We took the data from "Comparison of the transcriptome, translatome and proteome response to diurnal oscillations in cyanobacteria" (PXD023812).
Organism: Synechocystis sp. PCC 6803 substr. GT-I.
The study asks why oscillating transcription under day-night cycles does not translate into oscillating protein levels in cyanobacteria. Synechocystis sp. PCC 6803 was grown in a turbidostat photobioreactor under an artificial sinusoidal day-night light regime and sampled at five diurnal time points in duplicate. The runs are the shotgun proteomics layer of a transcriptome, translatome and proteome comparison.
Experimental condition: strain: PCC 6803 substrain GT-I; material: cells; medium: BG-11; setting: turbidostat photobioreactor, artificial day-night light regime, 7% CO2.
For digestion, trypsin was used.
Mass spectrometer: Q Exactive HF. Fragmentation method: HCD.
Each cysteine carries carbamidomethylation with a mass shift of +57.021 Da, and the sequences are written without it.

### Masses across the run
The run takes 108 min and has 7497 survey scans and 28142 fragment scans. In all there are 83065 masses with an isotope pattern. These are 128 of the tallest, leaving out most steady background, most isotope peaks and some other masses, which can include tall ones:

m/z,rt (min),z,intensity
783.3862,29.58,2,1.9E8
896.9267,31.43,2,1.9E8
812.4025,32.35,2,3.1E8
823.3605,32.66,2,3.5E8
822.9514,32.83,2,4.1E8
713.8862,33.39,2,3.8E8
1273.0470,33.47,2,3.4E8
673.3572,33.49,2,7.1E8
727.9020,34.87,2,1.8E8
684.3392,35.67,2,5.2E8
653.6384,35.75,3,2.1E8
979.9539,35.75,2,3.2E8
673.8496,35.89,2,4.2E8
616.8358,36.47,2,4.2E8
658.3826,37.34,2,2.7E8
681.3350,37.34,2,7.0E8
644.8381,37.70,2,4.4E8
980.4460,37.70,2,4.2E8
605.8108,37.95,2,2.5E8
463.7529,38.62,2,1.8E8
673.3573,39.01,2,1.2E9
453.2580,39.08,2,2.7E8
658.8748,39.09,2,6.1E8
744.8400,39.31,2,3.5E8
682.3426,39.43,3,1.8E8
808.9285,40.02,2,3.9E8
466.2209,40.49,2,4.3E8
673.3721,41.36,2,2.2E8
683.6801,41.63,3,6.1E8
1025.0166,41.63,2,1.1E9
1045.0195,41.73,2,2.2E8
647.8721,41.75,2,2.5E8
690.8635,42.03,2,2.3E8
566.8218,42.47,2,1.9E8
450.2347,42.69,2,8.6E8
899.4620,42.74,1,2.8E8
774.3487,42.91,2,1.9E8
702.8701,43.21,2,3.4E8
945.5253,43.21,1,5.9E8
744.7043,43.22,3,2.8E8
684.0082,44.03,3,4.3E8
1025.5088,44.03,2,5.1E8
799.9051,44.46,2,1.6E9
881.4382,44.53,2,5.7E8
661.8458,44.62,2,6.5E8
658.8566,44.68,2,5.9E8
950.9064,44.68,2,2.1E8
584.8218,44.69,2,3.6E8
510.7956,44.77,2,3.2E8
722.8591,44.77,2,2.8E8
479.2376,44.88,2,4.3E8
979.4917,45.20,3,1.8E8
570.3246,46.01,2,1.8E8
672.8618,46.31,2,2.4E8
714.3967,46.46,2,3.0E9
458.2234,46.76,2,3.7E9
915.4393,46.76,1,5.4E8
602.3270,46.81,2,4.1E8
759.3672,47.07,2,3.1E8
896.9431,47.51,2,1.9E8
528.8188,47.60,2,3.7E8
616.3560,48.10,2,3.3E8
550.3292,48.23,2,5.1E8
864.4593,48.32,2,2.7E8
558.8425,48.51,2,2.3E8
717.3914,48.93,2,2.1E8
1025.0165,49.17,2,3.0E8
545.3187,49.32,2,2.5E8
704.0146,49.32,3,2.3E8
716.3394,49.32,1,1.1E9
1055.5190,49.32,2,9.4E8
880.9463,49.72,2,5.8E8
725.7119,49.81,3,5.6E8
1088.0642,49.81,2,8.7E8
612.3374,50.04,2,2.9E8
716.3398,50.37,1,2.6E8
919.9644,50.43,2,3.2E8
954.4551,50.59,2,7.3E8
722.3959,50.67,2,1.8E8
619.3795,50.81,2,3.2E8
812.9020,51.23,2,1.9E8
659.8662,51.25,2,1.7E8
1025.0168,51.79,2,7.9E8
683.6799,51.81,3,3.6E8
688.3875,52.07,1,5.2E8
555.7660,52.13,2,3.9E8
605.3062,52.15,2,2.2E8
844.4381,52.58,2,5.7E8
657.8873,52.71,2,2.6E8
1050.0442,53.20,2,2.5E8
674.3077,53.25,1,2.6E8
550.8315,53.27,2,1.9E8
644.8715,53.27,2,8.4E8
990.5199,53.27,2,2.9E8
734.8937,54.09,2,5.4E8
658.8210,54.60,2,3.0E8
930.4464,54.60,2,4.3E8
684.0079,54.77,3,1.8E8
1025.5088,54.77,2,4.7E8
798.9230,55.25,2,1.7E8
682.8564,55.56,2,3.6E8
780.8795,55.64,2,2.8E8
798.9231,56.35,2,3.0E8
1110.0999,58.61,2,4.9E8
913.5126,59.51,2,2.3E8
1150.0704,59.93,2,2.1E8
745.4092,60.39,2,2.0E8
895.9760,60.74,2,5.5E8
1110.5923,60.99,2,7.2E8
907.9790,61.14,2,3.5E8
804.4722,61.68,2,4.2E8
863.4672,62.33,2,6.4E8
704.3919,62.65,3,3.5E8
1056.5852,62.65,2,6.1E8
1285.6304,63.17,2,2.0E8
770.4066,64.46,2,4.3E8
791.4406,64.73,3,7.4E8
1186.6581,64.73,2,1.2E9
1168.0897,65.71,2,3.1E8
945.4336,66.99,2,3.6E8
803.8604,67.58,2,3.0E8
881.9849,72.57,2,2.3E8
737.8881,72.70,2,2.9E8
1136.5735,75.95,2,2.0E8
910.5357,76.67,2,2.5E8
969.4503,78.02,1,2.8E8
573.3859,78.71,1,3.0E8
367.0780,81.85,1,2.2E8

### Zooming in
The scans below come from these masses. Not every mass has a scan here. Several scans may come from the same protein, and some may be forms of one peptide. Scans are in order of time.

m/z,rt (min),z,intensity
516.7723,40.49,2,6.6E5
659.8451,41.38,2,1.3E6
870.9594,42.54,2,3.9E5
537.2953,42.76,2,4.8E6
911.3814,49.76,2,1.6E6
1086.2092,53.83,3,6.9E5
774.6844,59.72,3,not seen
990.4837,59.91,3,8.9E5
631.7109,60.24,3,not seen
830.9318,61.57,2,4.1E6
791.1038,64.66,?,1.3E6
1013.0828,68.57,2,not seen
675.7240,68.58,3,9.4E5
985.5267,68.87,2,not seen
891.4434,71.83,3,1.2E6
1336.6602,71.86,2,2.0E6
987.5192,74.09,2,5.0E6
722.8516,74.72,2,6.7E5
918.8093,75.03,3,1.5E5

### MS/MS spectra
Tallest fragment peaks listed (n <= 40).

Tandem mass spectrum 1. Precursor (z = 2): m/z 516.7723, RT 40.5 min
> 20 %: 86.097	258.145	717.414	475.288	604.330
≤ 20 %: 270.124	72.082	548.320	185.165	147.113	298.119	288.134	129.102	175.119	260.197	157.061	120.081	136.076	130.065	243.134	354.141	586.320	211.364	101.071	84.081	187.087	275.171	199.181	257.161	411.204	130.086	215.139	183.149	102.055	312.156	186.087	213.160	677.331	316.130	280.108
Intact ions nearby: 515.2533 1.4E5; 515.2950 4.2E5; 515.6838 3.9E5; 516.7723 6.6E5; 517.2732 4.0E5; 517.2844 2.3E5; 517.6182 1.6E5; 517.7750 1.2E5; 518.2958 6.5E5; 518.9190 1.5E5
Peak identities: immonium K-NH3 = 84.081 | immonium L/I = 86.097 | immonium Q = 101.071 | a1 = 102.055 | y1-H2O = 129.102 | y1-NH3 = 130.086 | y1 = 147.113 | int(LE-CO) = 215.139 | int(LE) = 243.134 | y2-H2O = 257.161 | y2-NH3 = 258.145 | y2 = 275.171 | a2 = 288.134 | b2-H2O = 298.119 | b2 = 316.130 | b3-H2O = 411.204 | y4 = 475.288 | y5-H2O = 586.320 | y5 = 604.330 | y6 = 717.414
Best candidate: EWLESLQK
Estimated probability: 99%
Alternative assignments: none close
From: Anthranilate synthase component I-like protein (trpE2, P74130)

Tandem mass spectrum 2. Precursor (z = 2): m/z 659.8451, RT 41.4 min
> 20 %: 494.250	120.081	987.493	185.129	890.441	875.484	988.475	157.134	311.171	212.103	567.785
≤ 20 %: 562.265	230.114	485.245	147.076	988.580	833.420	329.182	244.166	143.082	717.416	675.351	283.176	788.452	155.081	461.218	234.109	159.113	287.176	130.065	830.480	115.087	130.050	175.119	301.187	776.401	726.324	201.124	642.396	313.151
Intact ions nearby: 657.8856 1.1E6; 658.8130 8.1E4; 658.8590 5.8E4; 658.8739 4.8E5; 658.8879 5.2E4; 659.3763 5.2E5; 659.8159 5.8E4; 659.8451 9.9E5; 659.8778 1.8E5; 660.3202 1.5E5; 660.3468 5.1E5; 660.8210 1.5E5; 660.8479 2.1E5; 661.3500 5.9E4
Peak identities: immonium F = 120.081 | int(PG) = 155.081 | a2 = 157.134 | b2 = 185.129 | int(PGG) = 212.103 | y2 = 244.166 | int(PGGT) = 313.151 | int(GGTI) = 329.182 | y4 = 461.218 | y10-H2O++ = 485.245 | y10++ = 494.250 | y5 = 562.265 | y11++ = 567.785 | y6 = 675.351 | y7 = 776.401 | y8 = 833.420 | y9 = 890.441 | y10 = 987.493
Best candidate: ALFPGGTITGCPK
Estimated probability: 98%
Alternative assignments: none close
From: Anthranilate synthase component I-like protein (trpE2, P74130)

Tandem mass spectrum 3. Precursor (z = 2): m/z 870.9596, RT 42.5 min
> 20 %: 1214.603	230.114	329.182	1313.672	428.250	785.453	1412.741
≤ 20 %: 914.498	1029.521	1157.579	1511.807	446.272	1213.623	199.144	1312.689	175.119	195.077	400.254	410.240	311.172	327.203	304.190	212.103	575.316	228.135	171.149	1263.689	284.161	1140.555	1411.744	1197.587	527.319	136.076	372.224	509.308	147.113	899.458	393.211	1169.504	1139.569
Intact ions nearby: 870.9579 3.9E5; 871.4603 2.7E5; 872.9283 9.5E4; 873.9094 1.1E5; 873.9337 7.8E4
Peak identities: int(VV-CO) = 171.149 | y1 = 175.119 | int(VV) = 199.144 | b2-H2O = 212.103 | int(QV) = 228.135 | b2 = 230.114 | b3-H2O = 311.172 | int(QVV) = 327.203 | b3 = 329.182 | a4 = 400.254 | b4-H2O = 410.240 | b4 = 428.250 | y4 = 446.272 | b5-H2O = 509.308 | b5 = 527.319 | y5 = 575.316 | y7 = 785.453 | y8 = 914.498 | y9 = 1029.521 | y10-H2O = 1139.569 | y10-NH3 = 1140.555 | y10 = 1157.579 | y11 = 1214.603 | y12 = 1313.672 | y13 = 1412.741 | y14 = 1511.807
Best candidate: TQVVVGQN[Deamidated]EPIESALR
Estimated probability: 99%
Alternative assignments: none close
From: Small ribosomal subunit protein bS21 (rpsU, P48949)

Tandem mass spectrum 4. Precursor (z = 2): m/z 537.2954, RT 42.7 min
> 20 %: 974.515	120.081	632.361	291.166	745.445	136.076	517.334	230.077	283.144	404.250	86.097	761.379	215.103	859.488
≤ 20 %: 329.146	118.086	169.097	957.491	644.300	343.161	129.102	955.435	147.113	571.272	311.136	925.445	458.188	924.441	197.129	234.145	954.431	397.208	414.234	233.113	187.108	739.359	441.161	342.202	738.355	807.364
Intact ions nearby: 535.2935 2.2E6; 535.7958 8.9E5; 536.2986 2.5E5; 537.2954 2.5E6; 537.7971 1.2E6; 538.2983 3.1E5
Peak identities: immonium L/I = 86.097 | y1-H2O = 129.102 | y1 = 147.113 | a2 = 187.108 | b2 = 215.103 | int(N[Deamidated]N) = 230.077 | y2 = 234.145 | y3 = 291.166 | b3-H2O = 311.136 | b3 = 329.146 | int(LDL) = 342.202 | int(N[Deamidated]NL) = 343.161 | y4 = 404.250 | int(N[Deamidated]NLD) = 458.188 | y5 = 517.334 | y6 = 632.361 | y7 = 745.445 | y8 = 859.488 | y9-NH3 = 957.491 | y9 = 974.515
Best candidate: VN[Deamidated]NLDLLGSK
Estimated probability: 99%
Alternative assignments: none close
From: Single-stranded DNA-binding protein 1 (ssb, Q55499)

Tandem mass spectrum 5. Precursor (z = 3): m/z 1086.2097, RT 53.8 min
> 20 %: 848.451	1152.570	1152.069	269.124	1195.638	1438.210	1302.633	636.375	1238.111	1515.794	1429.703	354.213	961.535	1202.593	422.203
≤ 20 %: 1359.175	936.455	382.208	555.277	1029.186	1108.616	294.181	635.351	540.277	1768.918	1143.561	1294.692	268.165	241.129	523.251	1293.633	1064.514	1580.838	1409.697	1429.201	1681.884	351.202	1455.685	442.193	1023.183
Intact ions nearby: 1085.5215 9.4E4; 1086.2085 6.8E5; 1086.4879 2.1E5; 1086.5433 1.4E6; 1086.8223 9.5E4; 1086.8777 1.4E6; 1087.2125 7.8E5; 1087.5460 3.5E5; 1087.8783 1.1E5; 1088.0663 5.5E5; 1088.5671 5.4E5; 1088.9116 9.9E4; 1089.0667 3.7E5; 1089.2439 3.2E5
Peak identities: a3 = 241.129 | y4++ = 268.165 | b3 = 269.124 | y2 = 294.181 | a4 = 354.213 | b4 = 382.208 | b5-NH3 = 422.203 | int(TPNE) = 442.193 | b6-NH3 = 523.251 | b6 = 540.277 | int(PDTQI) = 555.277 | b7-H2O = 635.351 | y5 = 636.375 | y7 = 848.451 | y8 = 961.535 | y29+++ = 1029.186 | y21-NH3++ = 1143.561 | y21++ = 1152.069 | y21++ isotope = 1152.570 | y10 = 1195.638 | y22++ = 1202.593 | y23++ = 1238.111 | y24-H2O++ = 1293.633 | y24++ = 1302.633 | y25++ = 1359.175 | y26++ = 1409.697 | y27-H2O++ = 1429.201 | y27-NH3++ = 1429.703 | y27++ = 1438.210 | y14 = 1580.838 | y15 = 1681.884 | y16 = 1768.918
Best candidate: GNPIGTLEATPNEGHSTGTQVSFLPDTQIFK
Estimated probability: 99%
Alternative assignments: none close
From: DNA gyrase subunit B (gyrB, P77966)

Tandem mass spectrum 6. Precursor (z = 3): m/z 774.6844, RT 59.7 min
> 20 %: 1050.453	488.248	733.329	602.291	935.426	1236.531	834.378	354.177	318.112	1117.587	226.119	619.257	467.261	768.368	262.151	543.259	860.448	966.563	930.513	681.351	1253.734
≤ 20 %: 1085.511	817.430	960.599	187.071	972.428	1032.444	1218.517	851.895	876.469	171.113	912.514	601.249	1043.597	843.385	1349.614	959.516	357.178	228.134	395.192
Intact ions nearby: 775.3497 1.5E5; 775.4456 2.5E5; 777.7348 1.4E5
Peak identities: b2 = 171.113 | int(GE) = 187.071 | int(PQ) = 226.119 | b3 = 228.134 | y2 = 262.151 | int(GEM) = 318.112 | int(PQQ) = 354.177 | b4 = 357.178 | int(PQQL) = 467.261 | y4 = 488.248 | int(QLWD) = 543.259 | b6-H2O = 601.249 | y5 = 602.291 | b6 = 619.257 | y6 = 733.329 | int(PQQLWD) = 768.368 | y7 = 834.378 | y14-NH3++ = 843.385 | y14++ = 851.895 | y8 = 935.426 | b9 = 972.428 | y9-H2O = 1032.444 | y9 = 1050.453 | b10 = 1085.511 | y10-H2O = 1218.517 | y10 = 1236.531 | y11 = 1349.614
Best candidate: GLGEMMPQQLWDTTMNPESR picked at isotope +1
Estimated probability: 99%
Alternative assignments: none close
From: DNA gyrase subunit B (gyrB, P77966)

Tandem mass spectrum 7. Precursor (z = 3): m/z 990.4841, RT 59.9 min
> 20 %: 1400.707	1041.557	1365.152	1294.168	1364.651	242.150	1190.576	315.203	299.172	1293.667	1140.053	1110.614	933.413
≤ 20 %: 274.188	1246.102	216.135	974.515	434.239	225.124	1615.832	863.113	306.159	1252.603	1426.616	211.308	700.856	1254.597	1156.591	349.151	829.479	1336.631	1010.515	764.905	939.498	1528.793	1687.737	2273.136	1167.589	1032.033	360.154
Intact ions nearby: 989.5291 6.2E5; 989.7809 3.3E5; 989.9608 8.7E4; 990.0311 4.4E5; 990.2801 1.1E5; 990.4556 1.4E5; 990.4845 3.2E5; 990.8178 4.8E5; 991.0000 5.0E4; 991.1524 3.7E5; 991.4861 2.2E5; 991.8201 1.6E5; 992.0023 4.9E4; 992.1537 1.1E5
Peak identities: int(SK) = 216.135 | b2-NH3 = 225.124 | b2 = 242.150 | y2 = 274.188 | b3 = 299.172 | int(QGY) = 349.151 | int(PFD) = 360.154 | y12++ = 700.856 | y13++ = 764.905 | y7 = 829.479 | y9 = 1041.557 | y20++ = 1140.053 | y10 = 1156.591 | y21++ = 1190.576 | y22-NH3++ = 1246.102 | y22++ = 1254.597 | y24++ = 1364.651 | y24++ isotope = 1365.152 | y12 = 1400.707 | y13 = 1528.793 | y14 = 1615.832
Best candidate: IQGYQTGCDAFLSKPFDPDELEAIVR
Estimated probability: 90%
Alternative assignments: none close
From: Response regulator Rre1 (rre1, P72781)

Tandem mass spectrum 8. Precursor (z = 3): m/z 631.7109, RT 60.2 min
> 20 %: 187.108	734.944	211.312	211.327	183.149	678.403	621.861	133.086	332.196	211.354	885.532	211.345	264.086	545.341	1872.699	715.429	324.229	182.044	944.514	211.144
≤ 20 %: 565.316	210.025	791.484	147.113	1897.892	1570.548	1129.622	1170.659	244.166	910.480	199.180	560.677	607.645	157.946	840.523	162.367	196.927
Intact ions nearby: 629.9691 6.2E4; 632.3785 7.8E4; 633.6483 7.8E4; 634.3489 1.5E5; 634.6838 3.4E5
Peak identities: a2 = 187.108 | int(PIL) = 324.229 | y5 = 545.341 | y11++ = 565.316 | y12++ = 621.861 | y13++ = 678.403 | y14++ = 734.944 | y15++ = 791.484 | y9 = 944.514 | y11 = 1129.622
Best candidate: DVPILLLGKGDNLISGIR
Estimated probability: 90%
Alternative assignments: none close
From: PatA subfamily (slr1693, P74294)

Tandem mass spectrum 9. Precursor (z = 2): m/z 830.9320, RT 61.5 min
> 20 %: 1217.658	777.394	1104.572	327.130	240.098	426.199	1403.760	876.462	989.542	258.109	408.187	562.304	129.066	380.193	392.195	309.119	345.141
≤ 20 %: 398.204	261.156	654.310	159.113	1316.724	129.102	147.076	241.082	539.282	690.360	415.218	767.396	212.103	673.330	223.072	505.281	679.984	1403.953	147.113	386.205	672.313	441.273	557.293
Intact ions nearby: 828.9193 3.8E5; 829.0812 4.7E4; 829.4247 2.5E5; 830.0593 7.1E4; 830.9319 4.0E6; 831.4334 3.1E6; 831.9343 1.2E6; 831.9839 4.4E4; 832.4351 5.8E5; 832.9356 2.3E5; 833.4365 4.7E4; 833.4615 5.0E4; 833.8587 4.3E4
Peak identities: y1-H2O = 129.102 | y1 = 147.113 | b2-H2O = 240.098 | b2-NH3 = 241.082 | b2 = 258.109 | y2 = 261.156 | b3-H2O = 327.130 | b3 = 345.141 | y7-H2O++ = 380.193 | int(SQGL) = 386.205 | y3 = 392.195 | int(SVLD) = 415.218 | b4-H2O = 426.199 | int(VLDL) = 441.273 | y4 = 505.281 | b5-H2O = 539.282 | b5 = 557.293 | y5 = 562.304 | b6-H2O = 654.310 | y6-NH3 = 673.330 | y6 = 690.360 | b7-H2O = 767.396 | y7 = 777.394 | y8 = 876.462 | y9 = 989.542 | y10 = 1104.572 | y11 = 1217.658 | y12 = 1316.724 | y13 = 1403.760
Best candidate: EQSVLDLVSQGLMNK
Estimated probability: 99%
Alternative assignments: none close
From: Response regulator Rre1 (rre1, P72781)

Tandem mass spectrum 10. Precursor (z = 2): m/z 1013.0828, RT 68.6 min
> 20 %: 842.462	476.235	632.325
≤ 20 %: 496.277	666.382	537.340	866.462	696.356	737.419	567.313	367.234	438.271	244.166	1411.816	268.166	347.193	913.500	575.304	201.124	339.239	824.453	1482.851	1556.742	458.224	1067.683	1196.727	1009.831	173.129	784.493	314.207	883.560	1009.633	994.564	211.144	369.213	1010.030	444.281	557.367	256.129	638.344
Peak identities: a2 = 173.129 | b2 = 201.124 | y2 = 244.166 | b3 = 314.207 | y3-H2O = 339.239 | y4 = 444.281 | y5 = 557.367 | y7 = 784.493 | y8 = 883.560 | y10 = 1067.683 | y11 = 1196.727 | y13 = 1411.816 | y14 = 1482.851
Best candidate: SILTQASQEALVQVLSLPK
Estimated probability: 99%
Alternative assignments: none close
From: PatA subfamily (slr1693, P74294)

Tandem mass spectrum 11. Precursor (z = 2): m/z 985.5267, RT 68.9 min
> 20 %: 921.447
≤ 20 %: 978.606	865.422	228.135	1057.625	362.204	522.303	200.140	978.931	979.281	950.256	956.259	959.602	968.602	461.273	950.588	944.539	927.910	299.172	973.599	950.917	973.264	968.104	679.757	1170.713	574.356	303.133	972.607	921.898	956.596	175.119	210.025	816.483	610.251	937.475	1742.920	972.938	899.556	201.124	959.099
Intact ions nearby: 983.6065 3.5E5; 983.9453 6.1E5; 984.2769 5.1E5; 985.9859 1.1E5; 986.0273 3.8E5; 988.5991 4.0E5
Peak identities: a2 = 200.140 | b2 = 228.135 | b3 = 299.172 | y3 = 362.204 | y4 = 461.273 | y5 = 574.356 | y7 = 816.483 | y8 = 944.539 | y9 = 1057.625 | y10 = 1170.713 | y15 = 1742.920
Best candidate: NLAEDEQLLQELLVNTK
Estimated probability: 99%
Alternative assignments: none close
From: Anthranilate synthase component I-like protein (trpE2, P74130)

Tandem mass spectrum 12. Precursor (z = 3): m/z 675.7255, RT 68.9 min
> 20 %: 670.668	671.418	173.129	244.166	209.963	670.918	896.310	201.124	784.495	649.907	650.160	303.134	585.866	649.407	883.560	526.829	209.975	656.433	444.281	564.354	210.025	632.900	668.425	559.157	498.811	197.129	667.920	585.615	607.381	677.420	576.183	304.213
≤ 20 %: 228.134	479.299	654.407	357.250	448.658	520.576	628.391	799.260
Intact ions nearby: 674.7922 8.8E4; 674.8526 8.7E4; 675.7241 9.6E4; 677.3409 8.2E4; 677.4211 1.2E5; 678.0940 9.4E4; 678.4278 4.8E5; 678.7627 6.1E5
Same neutral mass as scan 10, at another charge and at about the same time. Recurring here: scan 10's b2, y2, y4, y7 and y8.
Peak identities: a2 = 173.129 | b2 = 201.124 | y2 = 244.166 | y3 = 357.250 | y4 = 444.281 | y6 = 656.433 | y7 = 784.495 | y8 = 883.560
Best candidate: SILTQASQEALVQVLSLPK
Estimated probability: 90%
Alternative assignments: none close
From: PatA subfamily (slr1693, P74294)

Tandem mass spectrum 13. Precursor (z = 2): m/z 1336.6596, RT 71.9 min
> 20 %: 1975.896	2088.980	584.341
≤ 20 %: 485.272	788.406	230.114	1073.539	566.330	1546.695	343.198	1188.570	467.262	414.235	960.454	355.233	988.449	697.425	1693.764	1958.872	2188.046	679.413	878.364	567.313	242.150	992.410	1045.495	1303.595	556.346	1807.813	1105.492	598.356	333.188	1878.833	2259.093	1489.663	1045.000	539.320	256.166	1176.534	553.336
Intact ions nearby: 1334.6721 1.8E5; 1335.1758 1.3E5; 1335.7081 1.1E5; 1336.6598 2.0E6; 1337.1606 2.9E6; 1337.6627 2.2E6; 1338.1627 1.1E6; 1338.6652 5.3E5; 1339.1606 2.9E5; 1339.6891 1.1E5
Peak identities: b2 = 230.114 | int(QL) = 242.150 | int(LAA) = 256.166 | b3 = 343.198 | int(LAAV) = 355.233 | b4 = 414.235 | b5-H2O = 467.262 | b5 = 485.272 | a6 = 556.346 | b6-H2O = 566.330 | b6-NH3 = 567.313 | b6 = 584.341 | b7-H2O = 679.413 | b7 = 697.425 | y6 = 788.406 | y8 = 960.454 | y17++ = 988.449 | y18++ = 1045.000 | y18++ isotope = 1045.495 | y9 = 1073.539 | y10 = 1188.570 | y11 = 1303.595 | y12 = 1489.663 | y13 = 1546.695 | y14 = 1693.764 | y15 = 1807.813 | y16 = 1878.833 | y17-NH3 = 1958.872 | y17 = 1975.896 | y18 = 2088.980 | y19 = 2188.046 | y20 = 2259.093
Best candidate: TQLAAVLPANFGWDDLGDWNALER
Estimated probability: 99%
Alternative assignments: none close
From: mannose-1-phosphate guanylyltransferase (rfbM, P74172)

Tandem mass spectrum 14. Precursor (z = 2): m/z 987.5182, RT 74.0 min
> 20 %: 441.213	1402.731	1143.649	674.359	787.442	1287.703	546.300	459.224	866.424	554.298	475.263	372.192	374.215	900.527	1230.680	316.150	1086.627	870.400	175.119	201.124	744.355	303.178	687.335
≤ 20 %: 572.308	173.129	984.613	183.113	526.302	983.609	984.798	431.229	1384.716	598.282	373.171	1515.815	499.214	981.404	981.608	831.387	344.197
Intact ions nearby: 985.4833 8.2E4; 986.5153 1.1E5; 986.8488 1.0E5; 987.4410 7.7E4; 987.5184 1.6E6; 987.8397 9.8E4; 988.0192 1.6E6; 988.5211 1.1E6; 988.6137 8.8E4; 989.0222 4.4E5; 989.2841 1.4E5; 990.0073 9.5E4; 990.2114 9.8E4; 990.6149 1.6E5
Peak identities: int(LS-CO) = 173.129 | y1 = 175.119 | int(LS-H2O) = 183.113 | int(LS) = 201.124 | y2 = 303.178 | int(SLD) = 316.150 | a3 = 344.197 | b3 = 372.192 | int(SLDG) = 373.171 | y3 = 374.215 | a4 = 431.229 | b4-H2O = 441.213 | b4 = 459.224 | y4 = 475.263 | y5 = 546.300 | b5-H2O = 554.298 | b5 = 572.308 | y6 = 674.359 | b6 = 687.335 | b7 = 744.355 | y7 = 787.442 | b8 = 831.387 | b9-H2O = 870.400 | y8 = 900.527 | y10 = 1086.627 | y11 = 1143.649 | y12 = 1230.680 | y13 = 1287.703 | y14-H2O = 1384.716 | y14 = 1402.731 | y15 = 1515.815
Best candidate: [Gln->pyro-Glu]-QFLSLDGSGVSLLQATAQR
Estimated probability: 99%
Alternative assignments: none close
From: mannose-1-phosphate guanylyltransferase (rfbM, P74172)

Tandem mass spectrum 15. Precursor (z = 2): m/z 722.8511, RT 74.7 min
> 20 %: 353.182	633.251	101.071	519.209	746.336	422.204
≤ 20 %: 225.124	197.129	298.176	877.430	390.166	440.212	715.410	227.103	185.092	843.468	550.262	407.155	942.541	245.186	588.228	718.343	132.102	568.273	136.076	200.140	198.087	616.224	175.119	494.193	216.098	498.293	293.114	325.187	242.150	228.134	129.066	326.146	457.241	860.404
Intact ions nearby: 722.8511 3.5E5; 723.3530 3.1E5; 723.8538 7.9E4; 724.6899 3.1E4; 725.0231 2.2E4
Peak identities: immonium Q = 101.071 | y1 = 132.102 | immonium Y = 136.076 | a2 = 197.129 | int(QS-H2O) = 198.087 | int(NL-CO) = 200.140 | int(QS) = 216.098 | b2 = 225.124 | int(PE) = 227.103 | int(NL) = 228.134 | int(LQ) = 242.150 | y2 = 245.186 | int(EY) = 293.114 | a3 = 325.187 | b3 = 353.182 | int(PEY) = 390.166 | int(YEN) = 407.155 | b4-H2O = 422.204 | b4 = 440.212 | int(LQSQ) = 457.241 | int(PEYE) = 519.209 | b5-H2O = 550.262 | b5 = 568.273 | int(PEYEN) = 633.251 | int(PEYENL) = 746.336 | y7-NH3 = 860.404 | y7 = 877.430
Best candidate: [Gln->pyro-Glu]-QLQSQPEYENLL
Estimated probability: 99%
Alternative assignments: none close
From: mannose-1-phosphate guanylyltransferase (rfbM, P74172)

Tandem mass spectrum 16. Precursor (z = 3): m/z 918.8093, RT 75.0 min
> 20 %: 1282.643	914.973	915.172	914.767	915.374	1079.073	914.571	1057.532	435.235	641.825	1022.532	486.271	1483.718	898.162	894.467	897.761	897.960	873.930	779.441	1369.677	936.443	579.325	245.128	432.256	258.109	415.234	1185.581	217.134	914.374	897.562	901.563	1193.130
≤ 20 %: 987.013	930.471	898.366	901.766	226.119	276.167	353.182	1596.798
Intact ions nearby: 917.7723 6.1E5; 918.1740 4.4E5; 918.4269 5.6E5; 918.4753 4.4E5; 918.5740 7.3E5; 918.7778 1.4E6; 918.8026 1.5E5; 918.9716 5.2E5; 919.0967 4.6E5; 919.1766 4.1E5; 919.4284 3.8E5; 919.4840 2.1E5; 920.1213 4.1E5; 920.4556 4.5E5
Peak identities: b3-H2O = 258.109 | y2 = 276.167 | y4-NH3 = 415.234 | y4 = 432.256 | y5 = 579.325 | y11++ = 641.825 | y7 = 779.441 | y8 = 894.467 | y9 = 1057.532 | y10 = 1185.581 | y11 = 1282.643 | y12 = 1369.677 | y13 = 1483.718 | y14 = 1596.798
Best candidate: SSTISQAIQQLLNSPQYDSLFGVTR picked at isotope +1
Estimated probability: 90%
Alternative assignments: none close
From: Slr2122 protein (slr2122, P73989)

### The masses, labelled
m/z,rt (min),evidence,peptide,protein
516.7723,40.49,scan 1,EWLESLQK,trpE2
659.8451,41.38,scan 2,ALFPGGTITGCPK,trpE2
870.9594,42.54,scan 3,TQVVVGQN[Deamidated]EPIESALR,rpsU
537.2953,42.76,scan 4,VN[Deamidated]NLDLLGSK,ssb
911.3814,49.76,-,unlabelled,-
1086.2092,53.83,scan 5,GNPIGTLEATPNEGHSTGTQVSFLPDTQIFK,gyrB
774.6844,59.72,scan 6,GLGEMMPQQLWDTTMNPESR picked at isotope +1,gyrB
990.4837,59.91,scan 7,IQGYQTGCDAFLSKPFDPDELEAIVR,rre1
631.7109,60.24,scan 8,DVPILLLGKGDNLISGIR,PatA subfamily (P74294)
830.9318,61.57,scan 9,EQSVLDLVSQGLMNK,rre1
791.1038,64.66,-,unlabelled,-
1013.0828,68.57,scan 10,SILTQASQEALVQVLSLPK,PatA subfamily (P74294)
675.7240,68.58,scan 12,SILTQASQEALVQVLSLPK,PatA subfamily (P74294)
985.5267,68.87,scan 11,NLAEDEQLLQELLVNTK,trpE2
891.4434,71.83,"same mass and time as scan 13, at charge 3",TQLAAVLPANFGWDDLGDWNALER,rfbM
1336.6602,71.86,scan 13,TQLAAVLPANFGWDDLGDWNALER,rfbM
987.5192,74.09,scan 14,[Gln->pyro-Glu]-QFLSLDGSGVSLLQATAQR,rfbM
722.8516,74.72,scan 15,[Gln->pyro-Glu]-QLQSQPEYENLL,rfbM
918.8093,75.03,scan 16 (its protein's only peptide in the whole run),SSTISQAIQQLLNSPQYDSLFGVTR picked at isotope +1,Slr2122 protein (P73989) (rests on one peptide)

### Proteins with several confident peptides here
- Scans 1, 2 and 11: 3 peptides of Anthranilate synthase component I-like protein (trpE2, P74130). These scans cover residues 313-329, 391-403 and 467-474 of its 485 residues.
- Scans 5 and 6: 2 peptides of DNA gyrase subunit B (gyrB, P77966). These scans cover residues 150-180 and 1013-1032 of its 1078 residues.
- Scans 7 and 9: 2 peptides of Response regulator Rre1 (rre1, P72781). These scans cover residues 95-120 and 174-188 of its 231 residues.
- Scans 8, 10 and 12: 2 peptides of PatA subfamily (slr1693, P74294). These scans cover residues 113-131 and 329-346 of its 380 residues.
- Scans 13, 14 and 15: 3 peptides of mannose-1-phosphate guanylyltransferase (rfbM, P74172). These scans cover residues 43-61, 266-289 and 356-367 of its 367 residues.